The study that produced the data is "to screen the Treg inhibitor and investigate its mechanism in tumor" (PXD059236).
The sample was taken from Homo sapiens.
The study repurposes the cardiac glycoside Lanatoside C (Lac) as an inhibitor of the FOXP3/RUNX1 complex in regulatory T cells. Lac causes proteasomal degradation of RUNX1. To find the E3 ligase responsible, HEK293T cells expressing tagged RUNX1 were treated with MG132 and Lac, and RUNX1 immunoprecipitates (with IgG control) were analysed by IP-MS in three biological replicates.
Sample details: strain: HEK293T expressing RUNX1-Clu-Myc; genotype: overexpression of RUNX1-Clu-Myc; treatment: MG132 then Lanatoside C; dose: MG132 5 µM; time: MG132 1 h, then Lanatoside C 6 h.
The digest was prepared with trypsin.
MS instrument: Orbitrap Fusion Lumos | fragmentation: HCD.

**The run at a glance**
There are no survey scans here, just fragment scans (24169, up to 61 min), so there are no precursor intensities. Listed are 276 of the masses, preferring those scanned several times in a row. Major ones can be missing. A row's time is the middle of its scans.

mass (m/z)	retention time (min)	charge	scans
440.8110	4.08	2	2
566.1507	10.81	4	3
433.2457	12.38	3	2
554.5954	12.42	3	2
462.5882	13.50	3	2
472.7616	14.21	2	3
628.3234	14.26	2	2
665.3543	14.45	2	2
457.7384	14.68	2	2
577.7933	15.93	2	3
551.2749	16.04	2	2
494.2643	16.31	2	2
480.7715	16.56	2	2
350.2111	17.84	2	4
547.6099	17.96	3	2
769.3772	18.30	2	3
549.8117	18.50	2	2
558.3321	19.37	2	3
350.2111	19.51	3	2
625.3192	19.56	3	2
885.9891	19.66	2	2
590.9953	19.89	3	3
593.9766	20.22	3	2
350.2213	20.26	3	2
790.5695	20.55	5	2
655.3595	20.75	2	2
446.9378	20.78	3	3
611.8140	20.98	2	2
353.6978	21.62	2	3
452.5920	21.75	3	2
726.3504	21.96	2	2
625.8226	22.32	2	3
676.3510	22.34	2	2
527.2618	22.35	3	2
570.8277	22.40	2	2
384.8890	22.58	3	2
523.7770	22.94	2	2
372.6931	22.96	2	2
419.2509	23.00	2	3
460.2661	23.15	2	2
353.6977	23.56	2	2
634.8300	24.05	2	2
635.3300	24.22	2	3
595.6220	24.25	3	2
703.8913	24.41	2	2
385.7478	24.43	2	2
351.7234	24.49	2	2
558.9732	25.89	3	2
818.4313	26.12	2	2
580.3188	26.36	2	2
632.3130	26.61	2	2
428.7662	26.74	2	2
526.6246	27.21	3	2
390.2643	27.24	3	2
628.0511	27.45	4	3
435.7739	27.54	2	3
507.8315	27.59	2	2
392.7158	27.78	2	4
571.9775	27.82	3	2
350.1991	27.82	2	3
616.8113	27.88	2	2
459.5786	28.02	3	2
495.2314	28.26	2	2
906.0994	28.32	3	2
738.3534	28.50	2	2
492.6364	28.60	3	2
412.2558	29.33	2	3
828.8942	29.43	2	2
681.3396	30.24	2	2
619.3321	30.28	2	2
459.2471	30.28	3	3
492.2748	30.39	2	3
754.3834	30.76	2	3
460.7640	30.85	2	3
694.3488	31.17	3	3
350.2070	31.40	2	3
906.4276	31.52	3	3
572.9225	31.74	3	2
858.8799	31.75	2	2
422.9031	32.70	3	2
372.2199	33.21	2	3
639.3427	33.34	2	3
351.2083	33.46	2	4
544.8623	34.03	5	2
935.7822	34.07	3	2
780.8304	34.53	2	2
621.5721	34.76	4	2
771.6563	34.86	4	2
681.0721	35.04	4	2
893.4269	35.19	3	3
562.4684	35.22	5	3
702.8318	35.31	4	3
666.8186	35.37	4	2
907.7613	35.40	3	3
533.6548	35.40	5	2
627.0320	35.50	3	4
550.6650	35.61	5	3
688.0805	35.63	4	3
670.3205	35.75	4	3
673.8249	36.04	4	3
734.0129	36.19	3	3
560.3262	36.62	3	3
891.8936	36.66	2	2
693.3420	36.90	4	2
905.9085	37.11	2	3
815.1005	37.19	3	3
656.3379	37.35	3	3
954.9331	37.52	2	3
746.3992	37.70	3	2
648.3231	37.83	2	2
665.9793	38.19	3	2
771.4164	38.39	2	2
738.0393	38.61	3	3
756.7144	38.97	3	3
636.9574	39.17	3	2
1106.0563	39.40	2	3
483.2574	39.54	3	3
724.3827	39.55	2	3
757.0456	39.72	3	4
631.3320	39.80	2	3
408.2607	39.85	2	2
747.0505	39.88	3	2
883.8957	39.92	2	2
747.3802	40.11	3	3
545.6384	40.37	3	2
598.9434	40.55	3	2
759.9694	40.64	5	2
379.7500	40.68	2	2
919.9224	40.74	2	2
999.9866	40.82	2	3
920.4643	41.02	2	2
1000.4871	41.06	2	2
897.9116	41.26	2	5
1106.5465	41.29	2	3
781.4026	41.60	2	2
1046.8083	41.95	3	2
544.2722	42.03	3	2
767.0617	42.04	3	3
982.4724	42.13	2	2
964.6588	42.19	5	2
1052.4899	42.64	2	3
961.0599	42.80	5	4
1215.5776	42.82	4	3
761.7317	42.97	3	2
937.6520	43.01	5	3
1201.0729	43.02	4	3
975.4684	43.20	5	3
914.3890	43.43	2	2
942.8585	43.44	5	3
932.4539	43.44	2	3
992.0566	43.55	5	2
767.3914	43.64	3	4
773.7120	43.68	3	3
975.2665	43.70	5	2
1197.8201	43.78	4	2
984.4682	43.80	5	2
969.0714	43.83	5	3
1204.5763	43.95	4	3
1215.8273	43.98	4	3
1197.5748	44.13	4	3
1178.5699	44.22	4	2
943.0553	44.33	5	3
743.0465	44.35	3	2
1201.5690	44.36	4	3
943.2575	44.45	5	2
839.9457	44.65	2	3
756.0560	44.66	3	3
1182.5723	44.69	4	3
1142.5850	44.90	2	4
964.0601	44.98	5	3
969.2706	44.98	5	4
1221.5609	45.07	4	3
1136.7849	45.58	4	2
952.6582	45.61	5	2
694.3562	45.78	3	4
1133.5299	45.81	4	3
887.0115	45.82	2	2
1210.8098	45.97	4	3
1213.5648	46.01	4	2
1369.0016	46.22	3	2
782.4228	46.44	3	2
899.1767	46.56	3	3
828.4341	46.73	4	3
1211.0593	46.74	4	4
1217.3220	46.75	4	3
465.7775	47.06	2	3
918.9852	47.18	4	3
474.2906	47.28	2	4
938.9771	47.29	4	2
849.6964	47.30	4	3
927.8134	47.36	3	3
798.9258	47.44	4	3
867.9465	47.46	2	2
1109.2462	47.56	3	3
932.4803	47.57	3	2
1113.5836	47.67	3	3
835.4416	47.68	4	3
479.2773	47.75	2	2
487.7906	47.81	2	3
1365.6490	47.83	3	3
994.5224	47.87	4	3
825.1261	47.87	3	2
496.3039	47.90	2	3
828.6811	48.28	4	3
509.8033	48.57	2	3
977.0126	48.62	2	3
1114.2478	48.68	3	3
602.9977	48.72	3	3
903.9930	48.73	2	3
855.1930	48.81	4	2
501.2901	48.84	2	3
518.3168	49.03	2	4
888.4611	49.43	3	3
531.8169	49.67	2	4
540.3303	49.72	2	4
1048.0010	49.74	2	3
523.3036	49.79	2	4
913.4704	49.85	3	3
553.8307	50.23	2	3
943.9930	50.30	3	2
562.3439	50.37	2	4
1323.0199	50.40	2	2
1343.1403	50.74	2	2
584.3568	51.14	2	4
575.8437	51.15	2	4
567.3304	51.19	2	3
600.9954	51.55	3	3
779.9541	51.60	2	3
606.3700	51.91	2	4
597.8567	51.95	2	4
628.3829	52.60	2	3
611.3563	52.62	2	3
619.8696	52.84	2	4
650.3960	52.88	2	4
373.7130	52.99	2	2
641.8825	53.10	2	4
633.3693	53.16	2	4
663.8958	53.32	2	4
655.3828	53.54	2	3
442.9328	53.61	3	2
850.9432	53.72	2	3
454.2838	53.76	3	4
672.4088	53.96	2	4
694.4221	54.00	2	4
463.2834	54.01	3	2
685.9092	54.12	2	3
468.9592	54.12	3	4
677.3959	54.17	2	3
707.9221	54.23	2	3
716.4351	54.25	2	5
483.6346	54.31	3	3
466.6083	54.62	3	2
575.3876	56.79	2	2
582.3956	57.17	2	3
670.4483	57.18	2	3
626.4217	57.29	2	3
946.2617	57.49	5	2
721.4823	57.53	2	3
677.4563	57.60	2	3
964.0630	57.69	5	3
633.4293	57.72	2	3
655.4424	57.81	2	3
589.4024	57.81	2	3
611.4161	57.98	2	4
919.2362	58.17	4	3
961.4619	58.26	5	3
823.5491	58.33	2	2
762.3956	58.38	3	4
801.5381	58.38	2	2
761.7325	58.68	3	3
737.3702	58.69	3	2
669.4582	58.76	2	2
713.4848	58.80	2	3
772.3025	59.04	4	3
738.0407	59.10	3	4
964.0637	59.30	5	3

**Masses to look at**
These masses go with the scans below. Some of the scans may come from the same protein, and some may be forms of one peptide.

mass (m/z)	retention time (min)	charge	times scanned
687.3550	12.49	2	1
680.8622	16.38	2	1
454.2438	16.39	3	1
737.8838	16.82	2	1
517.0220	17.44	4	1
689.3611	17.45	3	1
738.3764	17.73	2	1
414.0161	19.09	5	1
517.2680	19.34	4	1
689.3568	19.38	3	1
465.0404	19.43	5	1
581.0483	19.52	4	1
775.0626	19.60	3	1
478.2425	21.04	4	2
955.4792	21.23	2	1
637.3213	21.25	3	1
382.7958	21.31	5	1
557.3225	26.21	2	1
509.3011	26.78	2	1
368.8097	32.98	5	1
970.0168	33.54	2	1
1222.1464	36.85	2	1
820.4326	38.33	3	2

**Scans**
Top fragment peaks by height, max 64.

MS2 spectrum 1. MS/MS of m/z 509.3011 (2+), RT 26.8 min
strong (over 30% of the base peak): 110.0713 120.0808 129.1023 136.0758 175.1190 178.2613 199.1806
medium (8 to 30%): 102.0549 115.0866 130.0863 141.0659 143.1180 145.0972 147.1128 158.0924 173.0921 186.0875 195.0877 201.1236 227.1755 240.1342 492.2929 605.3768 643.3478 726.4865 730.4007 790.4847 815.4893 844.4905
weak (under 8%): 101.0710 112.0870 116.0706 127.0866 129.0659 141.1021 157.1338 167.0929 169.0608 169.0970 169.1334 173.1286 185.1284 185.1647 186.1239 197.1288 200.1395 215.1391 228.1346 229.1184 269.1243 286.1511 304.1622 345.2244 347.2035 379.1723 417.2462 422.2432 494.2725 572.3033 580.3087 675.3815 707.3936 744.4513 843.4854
Putative peptide: ANARLFGIR
Certainty: 0.99
Fragment annotation: 112.0870 (imm R-NH3), 120.0808 (imm F), 158.0924 (a_2+), 169.0608 (b_2-NH3+), 175.1190 (y_1+), 186.0875 (b_2+), 345.2244 (y_3+), 422.2432 (b_8++), 492.2929 (y_4+), 605.3768 (y_5+), 730.4007 (b_7+), 744.4513 (y_6-NH3+), 815.4893 (y_7-NH3+), 843.4854 (b_8+)

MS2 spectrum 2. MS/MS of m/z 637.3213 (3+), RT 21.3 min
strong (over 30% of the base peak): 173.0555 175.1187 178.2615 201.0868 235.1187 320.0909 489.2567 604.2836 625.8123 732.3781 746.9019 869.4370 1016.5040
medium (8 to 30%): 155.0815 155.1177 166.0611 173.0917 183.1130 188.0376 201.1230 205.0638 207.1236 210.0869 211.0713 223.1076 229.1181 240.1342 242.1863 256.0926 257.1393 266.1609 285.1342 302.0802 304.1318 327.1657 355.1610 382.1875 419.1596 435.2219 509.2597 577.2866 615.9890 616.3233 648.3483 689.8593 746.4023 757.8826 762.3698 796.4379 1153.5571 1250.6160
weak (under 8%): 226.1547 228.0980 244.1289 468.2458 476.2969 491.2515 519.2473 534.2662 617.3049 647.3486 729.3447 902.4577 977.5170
Putative peptide: N[Deamidated]GM[Oxidation]VLKPHFHKDWQR
Certainty: 0.98
Fragment annotation: 173.0555 (b_2+), 175.1187 (y_1+), 205.0638 (int(GM[Oxidation])), 207.1236 (int(PH-CO)), 226.1547 (int(KP)), 235.1187 (int(PH)), 242.1863 (int(LK)), 244.1289 (int(KD)), 256.0926 (b_3-CH4SO+), 257.1393 (int(HF-CO)), 266.1609 (int(HK)), 285.1342 (int(HF)), 302.0802 (b_3-H2O+), 304.1318 (int(GM[Oxidation]V)), 320.0909 (b_3+), 355.1610 (b_4-CH4SO+), 382.1875 (int(PHF)), 419.1596 (b_4+), 435.2219 (y_6++), 468.2458 (b_5-CH4SO+), 476.2969 (int(LKPH)), 489.2567 (y_3+), 519.2473 (int(PHFH)), 577.2866 (y_8++), 604.2836 (y_4+), 615.9890 (prec-CH4SO+++), 616.3233 (prec-CH4SO+++ iso1), 617.3049 (y_9-NH3++), 625.8123 (y_9++), 689.8593 (y_10++), 732.3781 (y_5+), 746.4023 (y_11++), 762.3698 (int(PHFHKD)), 869.4370 (y_6+), 977.5170 (b_9-CH4SO+), 1016.5040 (y_7+), 1153.5571 (y_8+), 1250.6160 (y_9+)

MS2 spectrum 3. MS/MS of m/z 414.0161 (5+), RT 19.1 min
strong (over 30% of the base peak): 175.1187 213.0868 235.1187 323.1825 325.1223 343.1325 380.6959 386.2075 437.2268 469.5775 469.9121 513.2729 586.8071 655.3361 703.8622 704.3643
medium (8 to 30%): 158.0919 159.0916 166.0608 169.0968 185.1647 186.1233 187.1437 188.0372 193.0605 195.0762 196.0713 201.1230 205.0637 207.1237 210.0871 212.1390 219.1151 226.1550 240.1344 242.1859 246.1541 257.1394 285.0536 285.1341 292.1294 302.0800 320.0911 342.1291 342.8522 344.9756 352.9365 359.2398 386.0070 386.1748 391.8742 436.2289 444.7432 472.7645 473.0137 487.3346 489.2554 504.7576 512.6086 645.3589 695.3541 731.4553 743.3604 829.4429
Relative to scan 2, this peptide measures about 156.10 Da heavier. The peaks in common include scan 2's b_3+ and y_1+. Shifted by that mass, divided by the ion's charge: scan 2's y_3+ to 645.3589 (y_4+ here), y_6++ to 513.2729 (y_7++ here), y_8++ to 655.3361 (y_9++ here), y_9++ to 703.8622 (y_10++ here).
Putative peptide: N[Deamidated]GM[Oxidation]VLKPHFHKDWQRR
Certainty: 0.98
Fragment annotation: 158.0919 (y_1-NH3+), 159.0916 (imm W), 175.1187 (y_1+), 205.0637 (int(GM[Oxidation])), 207.1237 (int(PH-CO)), 226.1550 (int(KP)), 235.1187 (int(PH)), 242.1859 (int(LK)), 257.1394 (int(HF-CO)), 285.1341 (int(HF)), 302.0800 (b_3-H2O+), 320.0911 (b_3+), 323.1825 (y_4++), 380.6959 (y_5++), 436.2289 (b_11+++), 437.2268 (y_9+++), 444.7432 (y_6++), 469.5775 (y_10+++), 469.9121 (y_10+++ iso1), 504.7576 (y_7-NH3++), 513.2729 (y_7++), 586.8071 (y_8++), 645.3589 (y_4+), 655.3361 (y_9++), 695.3541 (y_10-NH3++), 703.8622 (y_10++), 704.3643 (y_10++ iso1), 743.3604 (y_5-NH3+)

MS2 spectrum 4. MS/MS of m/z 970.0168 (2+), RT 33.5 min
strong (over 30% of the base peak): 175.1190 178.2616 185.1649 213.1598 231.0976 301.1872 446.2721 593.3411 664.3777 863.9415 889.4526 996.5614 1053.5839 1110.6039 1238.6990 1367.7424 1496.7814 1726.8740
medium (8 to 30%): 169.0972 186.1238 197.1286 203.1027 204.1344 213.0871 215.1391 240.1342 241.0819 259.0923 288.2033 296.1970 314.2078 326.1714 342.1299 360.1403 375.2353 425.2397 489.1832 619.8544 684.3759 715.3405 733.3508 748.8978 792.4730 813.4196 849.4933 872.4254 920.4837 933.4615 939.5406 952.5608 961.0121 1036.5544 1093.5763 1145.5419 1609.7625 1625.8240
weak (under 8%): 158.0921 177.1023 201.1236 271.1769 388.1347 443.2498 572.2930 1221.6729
Putative peptide: VITEEEK[Carbamidomethyl]NFKAFASLR
Certainty: 0.40
Next best: VITEEEKNFK[Carbamidomethyl]AFASLR 0.35
Fragment annotation under the best match: 158.0921 (y_1-NH3+), 175.1190 (y_1+), 185.1649 (a_2+), 197.1286 (int(IT-H2O)), 201.1236 (int(SL)), 203.1027 (int(TE-CO)), 213.0871 (int(TE-H2O)), 213.1598 (b_2+), 215.1391 (int(IT)), 231.0976 (int(TE)), 241.0819 (int(EE-H2O)), 259.0923 (int(EE)), 271.1769 (y_2-NH3+), 288.2033 (y_2+), 296.1970 (b_3-H2O+), 314.2078 (b_3+), 342.1299 (int(TEE-H2O)), 360.1403 (int(TEE)), 375.2353 (y_3+), 388.1347 (int(EEE)), 425.2397 (b_4-H2O+), 443.2498 (b_4+), 446.2721 (y_4+), 489.1832 (int(TEEE)), 572.2930 (b_5+), 593.3411 (y_5+), 619.8544 (y_10++), 664.3777 (y_6+), 684.3759 (y_11++), 748.8978 (y_12++), 792.4730 (y_7+), 813.4196 (y_13++), 863.9415 (y_14++), 920.4837 (y_15++), 939.5406 (y_8+), 961.0121 (prec-H2O++), 1036.5544 (y_9-NH3+), 1053.5839 (y_9+), 1221.6729 (y_10-NH3+), 1238.6990 (y_10+), 1367.7424 (y_11+), 1496.7814 (y_12+), 1625.8240 (y_13+), 1726.8740 (y_14+)

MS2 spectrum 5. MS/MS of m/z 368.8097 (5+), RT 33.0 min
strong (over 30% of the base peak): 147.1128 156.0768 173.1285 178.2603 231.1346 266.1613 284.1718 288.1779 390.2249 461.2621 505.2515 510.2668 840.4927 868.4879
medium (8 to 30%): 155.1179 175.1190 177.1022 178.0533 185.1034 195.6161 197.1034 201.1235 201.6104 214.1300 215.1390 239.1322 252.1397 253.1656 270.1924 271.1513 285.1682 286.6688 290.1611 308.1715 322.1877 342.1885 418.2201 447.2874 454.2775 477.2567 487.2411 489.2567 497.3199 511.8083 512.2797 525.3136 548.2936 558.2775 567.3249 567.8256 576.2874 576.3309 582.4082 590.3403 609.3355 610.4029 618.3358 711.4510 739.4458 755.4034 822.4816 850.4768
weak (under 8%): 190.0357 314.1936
Putative peptide: AGRGFSLEELRVAGIHK
Certainty: 0.99
Fragment annotation: 147.1128 (y_1+), 266.1613 (y_2-H2O+), 271.1513 (int(GRG)), 284.1718 (y_2+), 285.1682 (b_3+), 308.1715 (int(GIH)), 314.1936 (a_4+), 342.1885 (b_4+), 418.2201 (int(GRGF)), 447.2874 (y_8++), 454.2775 (y_4+), 461.2621 (a_5+), 489.2567 (b_5+), 511.8083 (y_9++), 525.3136 (y_5+), 548.2936 (a_6+), 558.2775 (b_6-H2O+), 567.3249 (y_10-H2O++), 567.8256 (y_10-H2O++ iso1), 576.2874 (b_6+), 576.3309 (y_10++)

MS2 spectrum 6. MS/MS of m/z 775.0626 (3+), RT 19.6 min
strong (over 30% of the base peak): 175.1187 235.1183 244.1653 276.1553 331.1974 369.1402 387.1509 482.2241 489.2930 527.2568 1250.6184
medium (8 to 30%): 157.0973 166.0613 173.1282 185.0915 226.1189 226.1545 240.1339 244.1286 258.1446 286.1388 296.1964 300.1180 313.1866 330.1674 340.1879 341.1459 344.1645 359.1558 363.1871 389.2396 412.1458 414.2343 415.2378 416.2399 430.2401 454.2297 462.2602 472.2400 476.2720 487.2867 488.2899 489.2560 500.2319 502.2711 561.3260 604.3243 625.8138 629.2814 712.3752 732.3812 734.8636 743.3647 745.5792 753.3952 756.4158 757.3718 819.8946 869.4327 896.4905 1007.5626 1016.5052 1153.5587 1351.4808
Putative peptide: APSRN[Deamidated]GM[Oxidation]VLKPHFHKDWQR selected as M+2
Certainty: 0.85
Fragment annotation: 175.1187 (y_1+), 472.2400 (b_9++), 489.2560 (y_3+), 527.2568 (b_5+), 625.8138 (y_9++), 732.3812 (y_5+), 869.4327 (y_6+), 1007.5626 (b_10-CH4SO+), 1016.5052 (y_7+), 1153.5587 (y_8+), 1250.6184 (y_9+)

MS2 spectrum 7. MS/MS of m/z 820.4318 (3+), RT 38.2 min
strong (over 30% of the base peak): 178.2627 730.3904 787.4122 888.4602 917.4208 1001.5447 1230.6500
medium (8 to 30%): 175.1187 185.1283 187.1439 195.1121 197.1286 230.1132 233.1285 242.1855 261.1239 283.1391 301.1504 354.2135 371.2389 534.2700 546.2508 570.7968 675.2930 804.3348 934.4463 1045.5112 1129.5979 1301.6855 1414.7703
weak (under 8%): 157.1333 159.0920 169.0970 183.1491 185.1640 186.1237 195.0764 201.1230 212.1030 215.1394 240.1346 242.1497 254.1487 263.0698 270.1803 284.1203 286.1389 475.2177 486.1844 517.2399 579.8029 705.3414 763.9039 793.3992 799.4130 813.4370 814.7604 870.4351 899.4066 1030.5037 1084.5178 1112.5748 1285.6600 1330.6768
Putative peptide: KGDSSAEELKLATQLTGPVM[Dioxidation]PVR
Certainty: 0.90
Fragment annotation: 157.1333 (int(LA-CO)), 169.0970 (b_2-NH3+), 175.1187 (y_1+), 185.1283 (int(LA)), 186.1237 (b_2+), 187.1439 (int(LT-CO)), 197.1286 (int(PV)), 212.1030 (int(TQ-H2O)), 215.1394 (int(LT)), 230.1132 (int(TQ)), 242.1497 (int(QL)), 242.1855 (int(LK)), 254.1487 (int(GPV)), 283.1391 (b_3-H2O+), 284.1203 (b_3-NH3+), 301.1504 (b_3+), 354.2135 (y_3-NH3+), 371.2389 (y_3+), 475.2177 (b_5+), 517.2399 (y_4-NH3+), 534.2700 (y_4+), 546.2508 (b_6+), 570.7968 (b_11-H2O++), 579.8029 (b_11++), 675.2930 (b_7+), 730.3904 (y_6+), 787.4122 (y_7+), 804.3348 (b_8+), 814.7604 (prec-NH3+++), 888.4602 (y_8+), 899.4066 (b_9-H2O+), 917.4208 (b_9+), 1001.5447 (y_9+), 1045.5112 (b_10+), 1112.5748 (y_10-NH3+), 1129.5979 (y_10+), 1230.6500 (y_11+), 1301.6855 (y_12+), 1330.6768 (b_13+), 1414.7703 (y_13+)

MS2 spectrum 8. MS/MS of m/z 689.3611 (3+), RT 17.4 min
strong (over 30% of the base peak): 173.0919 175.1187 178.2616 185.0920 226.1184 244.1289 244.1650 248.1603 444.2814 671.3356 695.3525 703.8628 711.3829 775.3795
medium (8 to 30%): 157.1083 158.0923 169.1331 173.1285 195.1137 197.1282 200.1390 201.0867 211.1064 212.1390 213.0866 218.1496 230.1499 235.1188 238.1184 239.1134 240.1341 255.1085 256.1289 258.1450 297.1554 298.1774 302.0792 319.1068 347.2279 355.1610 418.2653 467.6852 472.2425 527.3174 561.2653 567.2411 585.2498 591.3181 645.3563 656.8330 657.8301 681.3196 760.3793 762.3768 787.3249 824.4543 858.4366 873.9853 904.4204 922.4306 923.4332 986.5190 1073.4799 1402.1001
Putative peptide: NGM[Oxidation]VLKPHFHKDWQRR selected as M+1
Certainty: 0.90
Fragment annotation: 157.1083 (y_1-H2O+), 158.0923 (y_1-NH3+), 175.1187 (y_1+), 255.1085 (b_3-CH4SO+), 302.0792 (b_3-NH3+), 319.1068 (b_3+), 645.3563 (y_4+), 695.3525 (y_10-NH3++), 703.8628 (y_10++), 760.3793 (y_5+), 824.4543 (y_12++), 873.9853 (y_13++)

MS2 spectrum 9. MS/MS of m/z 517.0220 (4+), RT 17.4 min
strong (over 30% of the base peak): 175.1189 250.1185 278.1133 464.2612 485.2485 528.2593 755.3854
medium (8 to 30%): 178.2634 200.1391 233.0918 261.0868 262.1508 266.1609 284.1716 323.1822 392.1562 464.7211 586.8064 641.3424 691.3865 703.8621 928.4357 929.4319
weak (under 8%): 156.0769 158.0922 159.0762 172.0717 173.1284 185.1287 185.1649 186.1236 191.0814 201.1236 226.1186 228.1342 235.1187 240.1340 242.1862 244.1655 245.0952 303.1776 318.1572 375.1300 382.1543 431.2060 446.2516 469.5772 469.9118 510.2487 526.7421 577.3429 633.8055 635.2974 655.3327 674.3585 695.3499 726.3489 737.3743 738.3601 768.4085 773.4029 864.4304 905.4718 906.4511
Compared with scan 3, the neutral mass is about 0.99 Da lighter. The peaks in common include that scan's y_1+, y_4++, y_8++, y_9++, y_10++ and y_10+++.
Putative peptide: NGM[Oxidation]VLKPHFHKDWQRR
Certainty: 0.90
Fragment annotation: 158.0922 (y_1-NH3+), 172.0717 (b_2+), 175.1189 (y_1+), 323.1822 (y_4++), 469.5772 (y_10+++), 469.9118 (y_10+++ iso1), 586.8064 (y_8++), 641.3424 (b_6-H2O+), 655.3327 (y_9++), 695.3499 (y_10-NH3++), 703.8621 (y_10++)

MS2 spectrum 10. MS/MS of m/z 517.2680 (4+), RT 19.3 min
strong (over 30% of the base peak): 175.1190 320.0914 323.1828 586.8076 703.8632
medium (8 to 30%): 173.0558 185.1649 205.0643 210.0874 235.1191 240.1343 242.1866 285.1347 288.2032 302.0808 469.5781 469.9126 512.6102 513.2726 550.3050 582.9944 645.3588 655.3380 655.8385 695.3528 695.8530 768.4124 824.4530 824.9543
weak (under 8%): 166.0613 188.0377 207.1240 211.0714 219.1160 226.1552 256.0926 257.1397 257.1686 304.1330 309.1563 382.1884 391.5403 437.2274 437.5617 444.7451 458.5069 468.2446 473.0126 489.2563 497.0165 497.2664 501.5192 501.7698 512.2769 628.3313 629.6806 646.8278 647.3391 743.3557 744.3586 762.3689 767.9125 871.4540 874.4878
The same neutral mass as scan 3, in a different charge state and at about the same time. The peaks in common include scan 3's y_4++, y_6++, y_7++, y_8++, y_9++, y_9+++, y_10++ and y_10+++.
Putative peptide: N[Deamidated]GM[Oxidation]VLKPHFHKDWQRR
Certainty: 0.98
Fragment annotation: 173.0558 (b_2+), 175.1190 (y_1+), 205.0643 (int(GM[Oxidation])), 207.1240 (int(PH-CO)), 226.1552 (int(KP)), 235.1191 (int(PH)), 242.1866 (int(LK)), 256.0926 (b_3-CH4SO+), 257.1397 (int(HF-CO)), 285.1347 (int(HF)), 302.0808 (b_3-H2O+), 304.1330 (int(GM[Oxidation]V)), 320.0914 (b_3+), 323.1828 (y_4++), 382.1884 (int(PHF)), 391.5403 (y_8+++), 437.2274 (y_9+++), 437.5617 (y_9+++ iso1), 444.7451 (y_6++), 468.2446 (b_5-CH4SO+), 469.5781 (y_10+++), 469.9126 (y_10+++ iso1), 512.2769 (y_11+++), 512.6102 (y_11+++ iso1), 513.2726 (y_7++), 582.9944 (y_13+++), 586.8076 (y_8++), 628.3313 (y_4-NH3+), 645.3588 (y_4+), 646.8278 (y_9-NH3++), 647.3391 (int(PHFHK)), 655.3380 (y_9++), 655.8385 (y_9++ iso1), 695.3528 (y_10-NH3++), 695.8530 (y_10-NH3++ iso1), 703.8632 (y_10++), 743.3557 (y_5-NH3+), 762.3689 (int(PHFHKD)), 767.9125 (y_11++), 824.4530 (y_12++), 824.9543 (y_12++ iso1), 871.4540 (y_6-NH3+)

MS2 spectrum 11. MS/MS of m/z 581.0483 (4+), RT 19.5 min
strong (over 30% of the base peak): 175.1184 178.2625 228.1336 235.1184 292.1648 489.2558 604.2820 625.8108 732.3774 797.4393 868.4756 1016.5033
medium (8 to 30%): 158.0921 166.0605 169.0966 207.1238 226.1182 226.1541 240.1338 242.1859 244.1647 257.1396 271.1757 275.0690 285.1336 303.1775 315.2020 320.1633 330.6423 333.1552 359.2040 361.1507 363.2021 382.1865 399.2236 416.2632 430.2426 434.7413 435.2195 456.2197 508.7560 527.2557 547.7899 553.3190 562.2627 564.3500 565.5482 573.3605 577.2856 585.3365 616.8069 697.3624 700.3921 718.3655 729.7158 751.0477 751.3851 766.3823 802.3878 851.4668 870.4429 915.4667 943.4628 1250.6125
Compared with scan 2, the neutral mass is about 411.22 Da heavier. Shared peaks include that scan's y_3+, y_4+, y_5+, y_6++, y_7+, y_8++, y_9+ and y_9++.
Putative peptide: APSRN[Deamidated]GM[Oxidation]VLKPHFHKDWQR
Certainty: 0.95
Fragment annotation: 158.0921 (y_1-NH3+), 169.0966 (b_2+), 175.1184 (y_1+), 228.1336 (a_3+), 303.1775 (y_2+), 382.1865 (int(PHF)), 435.2195 (y_6++), 456.2197 (int(PSRN[Deamidated])), 489.2558 (y_3+), 508.7560 (y_7++), 527.2557 (b_5+), 577.2856 (y_8++), 604.2820 (y_4+), 616.8069 (y_9-H2O++), 625.8108 (y_9++), 718.3655 (y_17+++), 732.3774 (y_5+), 766.3823 (b_8-CH4SO+), 915.4667 (a_9+), 943.4628 (b_9+), 1016.5033 (y_7+), 1250.6125 (y_9+)

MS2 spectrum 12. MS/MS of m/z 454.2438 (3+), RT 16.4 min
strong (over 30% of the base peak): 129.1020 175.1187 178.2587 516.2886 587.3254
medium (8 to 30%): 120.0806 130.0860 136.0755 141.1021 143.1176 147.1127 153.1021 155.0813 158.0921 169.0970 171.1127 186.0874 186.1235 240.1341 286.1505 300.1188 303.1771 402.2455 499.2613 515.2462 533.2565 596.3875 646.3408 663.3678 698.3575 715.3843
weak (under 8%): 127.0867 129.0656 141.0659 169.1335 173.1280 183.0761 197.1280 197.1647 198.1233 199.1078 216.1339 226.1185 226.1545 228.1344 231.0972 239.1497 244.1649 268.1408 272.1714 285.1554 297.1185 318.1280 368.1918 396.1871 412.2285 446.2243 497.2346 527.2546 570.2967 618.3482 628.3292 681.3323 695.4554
Putative peptide: KSTESLQANVQR
Certainty: 0.99
Fragment annotation: 158.0921 (y_1-NH3+), 175.1187 (y_1+), 198.1233 (b_2-H2O+), 199.1078 (b_2-NH3+), 216.1339 (b_2+), 285.1554 (int(ANV)), 286.1505 (y_2-NH3+), 300.1188 (int(STE-H2O)), 303.1771 (y_2+), 318.1280 (int(STE)), 402.2455 (y_3+), 446.2243 (b_4+), 499.2613 (y_4-NH3+), 515.2462 (b_5-H2O+), 516.2886 (y_4+), 533.2565 (b_5+), 570.2967 (y_5-NH3+), 587.3254 (y_5+), 618.3482 (a_6+), 628.3292 (b_6-H2O+), 646.3408 (b_6+), 698.3575 (y_6-NH3+), 715.3843 (y_6+)

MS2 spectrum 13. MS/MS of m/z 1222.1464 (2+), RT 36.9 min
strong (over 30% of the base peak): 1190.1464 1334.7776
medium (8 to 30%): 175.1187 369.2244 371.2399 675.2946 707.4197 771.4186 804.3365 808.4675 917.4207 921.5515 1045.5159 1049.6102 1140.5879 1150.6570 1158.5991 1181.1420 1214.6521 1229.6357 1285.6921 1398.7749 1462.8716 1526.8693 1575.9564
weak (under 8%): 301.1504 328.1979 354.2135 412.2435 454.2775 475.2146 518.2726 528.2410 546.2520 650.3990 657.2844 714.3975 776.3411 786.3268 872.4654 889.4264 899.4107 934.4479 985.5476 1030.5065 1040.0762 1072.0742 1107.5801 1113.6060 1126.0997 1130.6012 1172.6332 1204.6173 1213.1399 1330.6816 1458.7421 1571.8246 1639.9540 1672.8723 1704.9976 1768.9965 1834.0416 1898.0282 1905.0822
Compared with scan 7, this peptide measures about 16.00 Da lighter. Recurring here: that scan's b_6+, b_7+, b_8+, b_9+, b_10+, b_13+, y_1+ and y_3+. Shifted by that mass: that scan's y_4+ to 518.2726, y_6+ to 714.3975, y_7+ to 771.4186, y_8+ to 872.4654, y_9+ to 985.5476.
Putative peptide: KGDSSAEELKLATQLTGPVM[Oxidation]PVR
Certainty: 0.99
Fragment annotation: 175.1187 (y_1+), 301.1504 (b_3+), 354.2135 (y_3-NH3+), 371.2399 (y_3+), 454.2775 (y_4-CH4SO+), 475.2146 (b_5+), 518.2726 (y_4+), 528.2410 (b_6-H2O+), 546.2520 (b_6+), 650.3990 (y_6-CH4SO+), 657.2844 (b_7-H2O+), 675.2946 (b_7+), 707.4197 (y_7-CH4SO+), 714.3975 (y_6+), 771.4186 (y_7+), 776.3411 (a_8+), 786.3268 (b_8-H2O+), 804.3365 (b_8+), 808.4675 (y_8-CH4SO+), 872.4654 (y_8+), 889.4264 (a_9+), 899.4107 (b_9-H2O+), 917.4207 (b_9+), 921.5515 (y_9-CH4SO+), 985.5476 (y_9+), 1040.0762 (y_20-CH4SO++), 1045.5159 (b_10+), 1049.6102 (y_10-CH4SO+), 1072.0742 (y_20++), 1113.6060 (y_10+), 1130.6012 (a_11+), 1140.5879 (b_11-H2O+), 1150.6570 (y_11-CH4SO+), 1158.5991 (b_11+), 1190.1464 (prec-CH4SO++), 1213.1399 (prec-H2O++), 1214.6521 (y_11+), 1229.6357 (b_12+), 1285.6921 (y_12+), 1330.6816 (b_13+), 1334.7776 (y_13-CH4SO+), 1398.7749 (y_13+), 1458.7421 (b_14+), 1462.8716 (y_14-CH4SO+), 1526.8693 (y_14+), 1571.8246 (b_15+), 1575.9564 (y_15-CH4SO+), 1639.9540 (y_15+), 1672.8723 (b_16+), 1704.9976 (y_16-CH4SO+), 1768.9965 (y_16+), 1834.0416 (y_17-CH4SO+), 1898.0282 (y_17+), 1905.0822 (y_18-CH4SO+)

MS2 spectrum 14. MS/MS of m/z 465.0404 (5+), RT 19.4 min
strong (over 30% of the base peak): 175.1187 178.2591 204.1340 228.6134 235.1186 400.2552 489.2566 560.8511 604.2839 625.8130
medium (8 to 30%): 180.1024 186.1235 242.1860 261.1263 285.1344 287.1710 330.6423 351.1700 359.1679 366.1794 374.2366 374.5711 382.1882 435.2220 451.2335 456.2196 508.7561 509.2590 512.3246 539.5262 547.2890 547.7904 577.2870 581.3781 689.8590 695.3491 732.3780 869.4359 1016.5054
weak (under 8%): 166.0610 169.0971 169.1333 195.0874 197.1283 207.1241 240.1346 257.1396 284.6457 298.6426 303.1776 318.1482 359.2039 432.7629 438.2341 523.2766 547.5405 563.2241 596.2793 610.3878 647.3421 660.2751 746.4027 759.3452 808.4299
Same neutral mass as scan 11, in a different charge state and at about the same time. The peaks in common include that scan's y_3+, y_4+, y_5+, y_6++, y_7+, y_7++, y_8++ and y_9++.
Putative peptide: APSRN[Deamidated]GM[Oxidation]VLKPHFHKDWQR
Certainty: 0.90
Fragment annotation: 169.0971 (b_2+), 175.1187 (y_1+), 303.1776 (y_2+), 359.1679 (int(SRN[Deamidated])), 382.1882 (int(PHF)), 435.2220 (y_6++), 456.2196 (int(PSRN[Deamidated])), 489.2566 (y_3+), 508.7561 (y_7++), 509.2590 (y_7++ iso1), 577.2870 (y_8++), 604.2839 (y_4+), 625.8130 (y_9++), 647.3421 (int(PHFHK)), 660.2751 (int(PSRN[Deamidated]GM[Oxidation])), 689.8590 (y_10++), 732.3780 (y_5+), 746.4027 (y_11++), 869.4359 (y_6+), 1016.5054 (y_7+)

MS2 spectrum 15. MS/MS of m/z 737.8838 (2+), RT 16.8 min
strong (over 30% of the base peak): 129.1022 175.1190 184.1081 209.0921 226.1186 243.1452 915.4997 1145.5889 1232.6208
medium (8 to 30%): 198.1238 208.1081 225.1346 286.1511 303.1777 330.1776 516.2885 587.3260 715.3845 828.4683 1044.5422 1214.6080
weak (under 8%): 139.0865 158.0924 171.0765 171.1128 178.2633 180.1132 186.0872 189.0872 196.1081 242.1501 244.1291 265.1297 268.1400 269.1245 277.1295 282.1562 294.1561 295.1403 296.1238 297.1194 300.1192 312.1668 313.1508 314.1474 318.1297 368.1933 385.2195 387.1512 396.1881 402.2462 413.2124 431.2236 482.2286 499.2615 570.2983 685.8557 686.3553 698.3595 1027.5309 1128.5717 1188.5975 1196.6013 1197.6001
Against scan 12, the neutral mass is about 114.04 Da heavier. Shared peaks include that scan's y_1+, y_2+, y_3+, y_4+, y_5+ and y_6+. Shifted by that mass: scan 12's b_2+ to 330.1776 (b_3+ here).
Putative peptide: NKSTESLQANVQR
Certainty: 0.99
Fragment annotation: 158.0924 (y_1-NH3+), 171.0765 (int(ST-H2O)), 175.1190 (y_1+), 186.0872 (int(AN)), 189.0872 (int(ST)), 225.1346 (b_2-H2O+), 226.1186 (b_2-NH3+), 242.1501 (int(LQ)), 243.1452 (b_2+), 286.1511 (y_2-NH3+), 300.1192 (int(STE-H2O)), 303.1777 (y_2+), 312.1668 (b_3-H2O+), 313.1508 (b_3-NH3+), 314.1474 (int(QAN)), 318.1297 (int(STE)), 330.1776 (b_3+), 385.2195 (y_3-NH3+), 402.2462 (y_3+), 413.2124 (b_4-H2O+), 431.2236 (b_4+), 499.2615 (y_4-NH3+), 516.2885 (y_4+), 570.2983 (y_5-NH3+), 587.3260 (y_5+), 698.3595 (y_6-NH3+), 715.3845 (y_6+), 828.4683 (y_7+), 915.4997 (y_8+), 1044.5422 (y_9+), 1128.5717 (y_10-NH3+), 1145.5889 (y_10+), 1214.6080 (y_11-H2O+), 1232.6208 (y_11+)

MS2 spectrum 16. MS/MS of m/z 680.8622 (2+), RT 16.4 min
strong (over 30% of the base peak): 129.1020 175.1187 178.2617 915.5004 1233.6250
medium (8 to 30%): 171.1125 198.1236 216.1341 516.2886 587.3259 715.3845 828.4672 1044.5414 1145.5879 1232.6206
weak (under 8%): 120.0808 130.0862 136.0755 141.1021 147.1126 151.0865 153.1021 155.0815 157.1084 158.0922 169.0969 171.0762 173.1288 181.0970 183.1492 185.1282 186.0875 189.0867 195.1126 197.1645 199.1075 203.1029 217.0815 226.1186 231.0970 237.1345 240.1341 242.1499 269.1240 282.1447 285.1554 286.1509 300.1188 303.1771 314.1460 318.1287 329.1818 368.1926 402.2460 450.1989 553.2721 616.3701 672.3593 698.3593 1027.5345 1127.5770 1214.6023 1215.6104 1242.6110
The same neutral mass as scan 12, in a different charge state and at about the same time. Shared peaks include scan 12's b_2+, y_1+, y_2+, y_3+, y_4+, y_5+ and y_6+.
Putative peptide: KSTESLQANVQR
Certainty: 0.99
Fragment annotation: 157.1084 (y_1-H2O+), 158.0922 (y_1-NH3+), 171.0762 (int(ST-H2O)), 175.1187 (y_1+), 186.0875 (int(AN)), 189.0867 (int(ST)), 198.1236 (b_2-H2O+), 199.1075 (b_2-NH3+), 203.1029 (int(TE-CO)), 216.1341 (b_2+), 217.0815 (int(ES)), 231.0970 (int(TE)), 242.1499 (int(LQ)), 285.1554 (int(ANV)), 286.1509 (y_2-NH3+), 300.1188 (int(STE-H2O)), 303.1771 (y_2+), 314.1460 (int(QAN)), 318.1287 (int(STE)), 329.1818 (int(SLQ)), 402.2460 (y_3+), 516.2886 (y_4+), 587.3259 (y_5+), 698.3593 (y_6-NH3+), 715.3845 (y_6+), 828.4672 (y_7+), 915.5004 (y_8+), 1044.5414 (y_9+), 1127.5770 (y_10-H2O+), 1145.5879 (y_10+), 1214.6023 (y_11-H2O+), 1215.6104 (y_11-H2O+ iso1), 1232.6206 (y_11+), 1233.6250 (y_11+ iso1)

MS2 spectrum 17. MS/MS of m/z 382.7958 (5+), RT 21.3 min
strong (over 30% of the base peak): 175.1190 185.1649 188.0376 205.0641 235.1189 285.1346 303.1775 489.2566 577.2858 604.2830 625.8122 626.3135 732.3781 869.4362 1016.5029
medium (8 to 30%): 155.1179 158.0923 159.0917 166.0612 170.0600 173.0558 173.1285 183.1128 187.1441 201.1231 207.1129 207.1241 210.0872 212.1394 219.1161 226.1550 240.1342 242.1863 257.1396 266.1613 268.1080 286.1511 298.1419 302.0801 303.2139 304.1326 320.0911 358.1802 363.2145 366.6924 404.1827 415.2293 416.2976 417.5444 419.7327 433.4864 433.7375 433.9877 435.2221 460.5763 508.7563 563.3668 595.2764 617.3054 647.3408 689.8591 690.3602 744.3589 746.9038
Same neutral mass as scan 2, at another charge and at about the same time. Shared peaks include scan 2's y_4+, y_5+, y_6+, y_6++, y_7+, y_8++, y_9++ and y_10++.
Putative peptide: N[Deamidated]GM[Oxidation]VLKPHFHKDWQR
Certainty: 0.95
Fragment annotation: 158.0923 (y_1-NH3+), 159.0917 (imm W), 173.0558 (b_2+), 175.1190 (y_1+), 205.0641 (int(GM[Oxidation])), 207.1241 (int(PH-CO)), 226.1550 (int(KP)), 235.1189 (int(PH)), 242.1863 (int(LK)), 257.1396 (int(HF-CO)), 266.1613 (int(HK)), 285.1346 (int(HF)), 286.1511 (y_2-NH3+), 302.0801 (b_3-H2O+), 303.1775 (y_2+), 304.1326 (int(GM[Oxidation]V)), 320.0911 (b_3+), 358.1802 (y_5-NH3++), 363.2145 (int(KPH)), 366.6924 (y_5++), 417.5444 (y_9+++), 435.2221 (y_6++), 489.2566 (y_3+), 508.7563 (y_7++), 577.2858 (y_8++), 604.2830 (y_4+), 625.8122 (y_9++), 626.3135 (y_9++ iso1), 647.3408 (int(PHFHK)), 689.8591 (y_10++), 690.3602 (y_10++ iso1), 732.3781 (y_5+), 869.4362 (y_6+), 1016.5029 (y_7+)

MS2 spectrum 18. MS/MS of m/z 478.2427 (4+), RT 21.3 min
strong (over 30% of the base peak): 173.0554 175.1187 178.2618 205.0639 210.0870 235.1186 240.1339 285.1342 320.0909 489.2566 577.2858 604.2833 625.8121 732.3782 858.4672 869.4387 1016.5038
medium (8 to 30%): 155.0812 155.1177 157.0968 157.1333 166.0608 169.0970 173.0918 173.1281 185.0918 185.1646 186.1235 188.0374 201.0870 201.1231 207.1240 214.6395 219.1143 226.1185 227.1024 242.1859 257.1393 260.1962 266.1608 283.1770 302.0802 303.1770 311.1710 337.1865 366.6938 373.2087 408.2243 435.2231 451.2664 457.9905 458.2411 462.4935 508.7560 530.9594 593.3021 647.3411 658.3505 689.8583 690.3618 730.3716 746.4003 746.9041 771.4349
The same neutral mass as scan 2, at another charge and at about the same time. Shared peaks include that scan's y_5+, y_6+, y_6++, y_7+, y_8++, y_9++, y_10++ and y_11++.
Putative peptide: N[Deamidated]GM[Oxidation]VLKPHFHKDWQR
Certainty: 0.95
Fragment annotation: 173.0554 (b_2+), 175.1187 (y_1+), 205.0639 (int(GM[Oxidation])), 207.1240 (int(PH-CO)), 235.1186 (int(PH)), 242.1859 (int(LK)), 257.1393 (int(HF-CO)), 266.1608 (int(HK)), 285.1342 (int(HF)), 302.0802 (b_3-H2O+), 303.1770 (y_2+), 320.0909 (b_3+), 366.6938 (y_5++), 435.2231 (y_6++), 489.2566 (y_3+), 508.7560 (y_7++), 530.9594 (y_12+++), 577.2858 (y_8++), 604.2833 (y_4+), 625.8121 (y_9++), 647.3411 (int(PHFHK)), 689.8583 (y_10++), 690.3618 (y_10++ iso1), 732.3782 (y_5+), 746.4003 (y_11++), 746.9041 (y_11++ iso1), 869.4387 (y_6+), 1016.5038 (y_7+)

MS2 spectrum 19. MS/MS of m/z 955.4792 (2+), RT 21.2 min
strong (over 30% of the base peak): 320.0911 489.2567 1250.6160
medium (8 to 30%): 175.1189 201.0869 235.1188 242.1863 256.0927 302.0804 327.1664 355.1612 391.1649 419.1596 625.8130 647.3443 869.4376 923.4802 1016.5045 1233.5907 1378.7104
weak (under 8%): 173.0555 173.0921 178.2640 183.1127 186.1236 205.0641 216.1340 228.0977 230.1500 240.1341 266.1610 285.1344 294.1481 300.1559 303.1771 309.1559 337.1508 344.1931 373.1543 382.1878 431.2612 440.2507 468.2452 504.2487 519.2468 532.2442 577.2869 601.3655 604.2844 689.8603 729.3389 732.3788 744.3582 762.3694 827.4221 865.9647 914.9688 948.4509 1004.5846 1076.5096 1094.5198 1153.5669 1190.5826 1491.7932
The same neutral mass as scan 17, at another charge and at about the same time. The peaks in common include scan 17's y_3+, y_4+, y_5+, y_6+, y_7+, y_8++, y_9++ and y_10++.
Putative peptide: N[Deamidated]GM[Oxidation]VLKPHFHKDWQR
Certainty: 0.98
Fragment annotation: 173.0555 (b_2+), 175.1189 (y_1+), 205.0641 (int(GM[Oxidation])), 235.1188 (int(PH)), 242.1863 (int(LK)), 256.0927 (b_3-CH4SO+), 266.1610 (int(HK)), 285.1344 (int(HF)), 302.0804 (b_3-H2O+), 303.1771 (y_2+), 320.0911 (b_3+), 355.1612 (b_4-CH4SO+), 382.1878 (int(PHF)), 391.1649 (a_4+), 419.1596 (b_4+), 468.2452 (b_5-CH4SO+), 489.2567 (y_3+), 504.2487 (a_5+), 519.2468 (int(PHFH)), 532.2442 (b_5+), 577.2869 (y_8++), 604.2844 (y_4+), 625.8130 (y_9++), 647.3443 (int(PHFHK)), 689.8603 (y_10++), 732.3788 (y_5+), 762.3694 (int(PHFHKD)), 869.4376 (y_6+), 923.4802 (prec-CH4SO++), 1016.5045 (y_7+), 1153.5669 (y_8+), 1233.5907 (y_9-NH3+), 1250.6160 (y_9+), 1378.7104 (y_10+), 1491.7932 (y_11+)

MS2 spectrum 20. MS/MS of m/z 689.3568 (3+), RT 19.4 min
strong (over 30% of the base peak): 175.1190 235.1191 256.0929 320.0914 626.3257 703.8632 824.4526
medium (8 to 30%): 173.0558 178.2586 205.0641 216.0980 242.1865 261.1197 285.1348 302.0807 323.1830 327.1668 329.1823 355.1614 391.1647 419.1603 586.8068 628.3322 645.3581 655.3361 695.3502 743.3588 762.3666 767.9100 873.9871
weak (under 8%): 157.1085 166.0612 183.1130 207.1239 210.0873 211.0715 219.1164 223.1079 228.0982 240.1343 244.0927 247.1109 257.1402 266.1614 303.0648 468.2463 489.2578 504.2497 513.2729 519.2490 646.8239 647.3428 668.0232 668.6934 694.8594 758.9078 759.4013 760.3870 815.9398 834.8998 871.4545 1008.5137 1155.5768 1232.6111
The same neutral mass as scan 3, at another charge and at about the same time. Recurring here: that scan's b_3+, y_1+, y_4+, y_4++, y_7++, y_8++, y_9++ and y_10++.
Putative peptide: N[Deamidated]GM[Oxidation]VLKPHFHKDWQRR
Certainty: 0.98
Fragment annotation: 157.1085 (y_1-H2O+), 173.0558 (b_2+), 175.1190 (y_1+), 205.0641 (int(GM[Oxidation])), 207.1239 (int(PH-CO)), 219.1164 (int(M[Oxidation]V-CO)), 235.1191 (int(PH)), 242.1865 (int(LK)), 247.1109 (int(M[Oxidation]V)), 256.0929 (b_3-CH4SO+), 257.1402 (int(HF-CO)), 266.1614 (int(HK)), 285.1348 (int(HF)), 302.0807 (b_3-H2O+), 303.0648 (b_3-NH3+), 320.0914 (b_3+), 323.1830 (y_4++), 355.1614 (b_4-CH4SO+), 391.1647 (a_4+), 419.1603 (b_4+), 468.2463 (b_5-CH4SO+), 513.2729 (y_7++), 519.2490 (int(PHFH)), 586.8068 (y_8++), 628.3322 (y_4-NH3+), 645.3581 (y_4+), 646.8239 (y_9-NH3++), 647.3428 (int(PHFHK)), 655.3361 (y_9++), 668.0232 (prec-CH4SO+++), 694.8594 (y_10-H2O++), 695.3502 (y_10-NH3++), 703.8632 (y_10++), 743.3588 (y_5-NH3+), 758.9078 (y_11-H2O++), 759.4013 (y_11-NH3++), 760.3870 (y_5+), 762.3666 (int(PHFHKD)), 767.9100 (y_11++), 815.9398 (y_12-NH3++), 824.4526 (y_12++), 871.4545 (y_6-NH3+), 873.9871 (y_13++), 1008.5137 (y_7-NH3+), 1155.5768 (y_8-NH3+)

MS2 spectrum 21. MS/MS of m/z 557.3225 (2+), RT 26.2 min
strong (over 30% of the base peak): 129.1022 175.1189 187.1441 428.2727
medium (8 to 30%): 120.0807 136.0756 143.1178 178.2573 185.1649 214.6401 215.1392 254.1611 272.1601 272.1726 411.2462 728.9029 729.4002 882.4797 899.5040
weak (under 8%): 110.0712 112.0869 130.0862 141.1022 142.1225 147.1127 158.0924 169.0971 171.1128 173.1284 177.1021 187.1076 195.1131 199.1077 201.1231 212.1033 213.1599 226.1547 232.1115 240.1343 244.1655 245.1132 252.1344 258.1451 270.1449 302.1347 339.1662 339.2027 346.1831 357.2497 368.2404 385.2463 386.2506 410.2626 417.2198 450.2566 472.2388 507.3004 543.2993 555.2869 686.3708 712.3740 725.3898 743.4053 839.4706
Putative peptide: TIGISVDPRR
Certainty: 0.99
Fragment annotation: 112.0869 (imm R-NH3), 143.1178 (int(IG-CO)), 158.0924 (y_1-NH3+), 169.0971 (int(SV-H2O)), 171.1128 (int(IG)), 173.1284 (int(IS-CO)), 175.1189 (y_1+), 187.1076 (int(SV)), 187.1441 (a_2+), 201.1231 (int(IS)), 215.1392 (b_2+), 240.1343 (int(GIS-H2O)), 244.1655 (a_3+), 254.1611 (int(PR)), 258.1451 (int(GIS)), 272.1601 (b_3+), 302.1347 (int(SVD)), 357.2497 (a_4+), 385.2463 (b_4+), 410.2626 (y_3-H2O+), 411.2462 (y_3-NH3+), 428.2727 (y_3+), 450.2566 (y_8++), 543.2993 (y_4+), 686.3708 (b_7+), 712.3740 (y_6-NH3+), 729.4002 (y_6+), 882.4797 (y_8-NH3+), 899.5040 (y_8+)

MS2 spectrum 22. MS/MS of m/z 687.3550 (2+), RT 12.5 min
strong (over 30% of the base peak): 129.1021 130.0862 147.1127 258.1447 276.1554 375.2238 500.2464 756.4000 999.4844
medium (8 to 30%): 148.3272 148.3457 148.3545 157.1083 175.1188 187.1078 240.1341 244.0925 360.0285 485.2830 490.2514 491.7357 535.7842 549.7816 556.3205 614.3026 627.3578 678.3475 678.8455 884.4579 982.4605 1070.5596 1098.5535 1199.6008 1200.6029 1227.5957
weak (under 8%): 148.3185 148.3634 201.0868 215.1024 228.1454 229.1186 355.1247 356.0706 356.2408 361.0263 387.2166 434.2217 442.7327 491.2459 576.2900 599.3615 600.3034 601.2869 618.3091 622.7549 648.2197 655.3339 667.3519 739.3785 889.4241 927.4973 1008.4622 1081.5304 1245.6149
Putative peptide: RAKEAAEQDVEK
Certainty: 0.99
Fragment annotation: 129.1021 (y_1-H2O+), 130.0862 (y_1-NH3+), 147.1127 (y_1+), 187.1078 (int(DV-CO)), 201.0868 (int(EA)), 215.1024 (int(DV)), 228.1454 (b_2+), 229.1186 (int(VE)), 244.0925 (int(QD)), 258.1447 (y_2-H2O+), 276.1554 (y_2+), 356.2408 (b_3+), 375.2238 (y_3+), 434.2217 (b_8-NH3++), 442.7327 (b_8++), 485.2830 (b_4+), 490.2514 (y_4+), 491.2459 (b_9-H2O++), 491.7357 (b_9-NH3++), 500.2464 (b_9++), 549.7816 (b_10++), 556.3205 (b_5+), 599.3615 (a_6+), 600.3034 (y_5-H2O+), 601.2869 (y_5-NH3+), 614.3026 (b_11++), 618.3091 (y_5+), 627.3578 (b_6+), 678.3475 (prec-H2O++), 678.8455 (prec-NH3++), 739.3785 (b_7-NH3+), 756.4000 (b_7+), 884.4579 (b_8+), 889.4241 (y_8+), 982.4605 (b_9-NH3+), 999.4844 (b_9+), 1070.5596 (a_10+), 1081.5304 (b_10-NH3+), 1098.5535 (b_10+), 1199.6008 (y_11-H2O+), 1200.6029 (y_11-H2O+ iso1), 1227.5957 (b_11+)

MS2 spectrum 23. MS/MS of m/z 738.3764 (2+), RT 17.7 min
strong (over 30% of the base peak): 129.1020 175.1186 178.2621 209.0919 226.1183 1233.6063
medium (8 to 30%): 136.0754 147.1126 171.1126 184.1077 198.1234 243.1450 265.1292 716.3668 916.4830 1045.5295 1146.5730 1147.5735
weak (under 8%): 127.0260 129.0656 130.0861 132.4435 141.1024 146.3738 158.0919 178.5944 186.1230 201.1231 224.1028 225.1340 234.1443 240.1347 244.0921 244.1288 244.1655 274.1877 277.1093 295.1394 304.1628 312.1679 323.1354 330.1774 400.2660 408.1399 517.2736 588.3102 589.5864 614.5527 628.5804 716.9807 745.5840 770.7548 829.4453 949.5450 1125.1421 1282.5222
Compared with scan 15, the neutral mass is about 0.99 Da heavier. Recurring here: scan 15's b_2+, b_3+ and y_1+. Shifted by that mass: scan 15's y_2+ to 304.1628, y_4+ to 517.2736, y_5+ to 588.3102, y_6+ to 716.3668, y_7+ to 829.4453.
Putative peptide: NKSTESLQANVQ[Deamidated]R
Certainty: 0.95
Fragment annotation: 158.0919 (y_1-NH3+), 175.1186 (y_1+), 225.1340 (b_2-H2O+), 226.1183 (b_2-NH3+), 243.1450 (b_2+), 304.1628 (y_2+), 312.1679 (b_3-H2O+), 330.1774 (b_3+), 517.2736 (y_4+), 588.3102 (y_5+), 716.3668 (y_6+), 829.4453 (y_7+), 916.4830 (y_8+), 1045.5295 (y_9+), 1146.5730 (y_10+), 1233.6063 (y_11+)

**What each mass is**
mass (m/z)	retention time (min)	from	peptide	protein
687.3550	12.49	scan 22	RAKEAAEQDVEK	RPL13
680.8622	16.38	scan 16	KSTESLQANVQR	RPL13
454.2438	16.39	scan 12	KSTESLQANVQR	RPL13
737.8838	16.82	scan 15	NKSTESLQANVQR	RPL13
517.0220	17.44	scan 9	NGM[Oxidation]VLKPHFHKDWQRR	RPL13
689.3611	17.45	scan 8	NGM[Oxidation]VLKPHFHKDWQRR selected as M+1	RPL13
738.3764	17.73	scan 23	NKSTESLQANVQ[Deamidated]R	RPL13
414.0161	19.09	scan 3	N[Deamidated]GM[Oxidation]VLKPHFHKDWQRR	RPL13
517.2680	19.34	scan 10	N[Deamidated]GM[Oxidation]VLKPHFHKDWQRR	RPL13
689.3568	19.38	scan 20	N[Deamidated]GM[Oxidation]VLKPHFHKDWQRR	RPL13
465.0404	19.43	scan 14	APSRN[Deamidated]GM[Oxidation]VLKPHFHKDWQR	RPL13
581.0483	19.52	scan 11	APSRN[Deamidated]GM[Oxidation]VLKPHFHKDWQR	RPL13
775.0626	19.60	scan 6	APSRN[Deamidated]GM[Oxidation]VLKPHFHKDWQR selected as M+2	RPL13
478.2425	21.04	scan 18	N[Deamidated]GM[Oxidation]VLKPHFHKDWQR	RPL13
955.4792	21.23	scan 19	N[Deamidated]GM[Oxidation]VLKPHFHKDWQR	RPL13
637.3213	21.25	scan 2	N[Deamidated]GM[Oxidation]VLKPHFHKDWQR	RPL13
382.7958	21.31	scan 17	N[Deamidated]GM[Oxidation]VLKPHFHKDWQR	RPL13
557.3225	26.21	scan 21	TIGISVDPRR	RPL13
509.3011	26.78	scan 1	ANARLFGIR	RPL13
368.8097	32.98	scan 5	AGRGFSLEELRVAGIHK	RPL13
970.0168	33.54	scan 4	VITEEEK[Carbamidomethyl]NFKAFASLR (only a guess)	RPL13, if the peptide is right
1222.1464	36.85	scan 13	KGDSSAEELKLATQLTGPVM[Oxidation]PVR	RPL13
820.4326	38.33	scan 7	KGDSSAEELKLATQLTGPVM[Dioxidation]PVR	RPL13

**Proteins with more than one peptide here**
- Scans 1, 2, 3, 5, 6, 7, 8, 9, 10, 11, 12, 13, 14, 15, 16, 17, 18, 19, 20, 21, 22 and 23: 10 peptides of Large ribosomal subunit protein eL13 (RPL13, P26373). These scans cover residues 2-21, 72-88, 93-102, 104-116, 136-158, 187-195 and 198-209 of its 211 residues. Scan 4 may belong here too.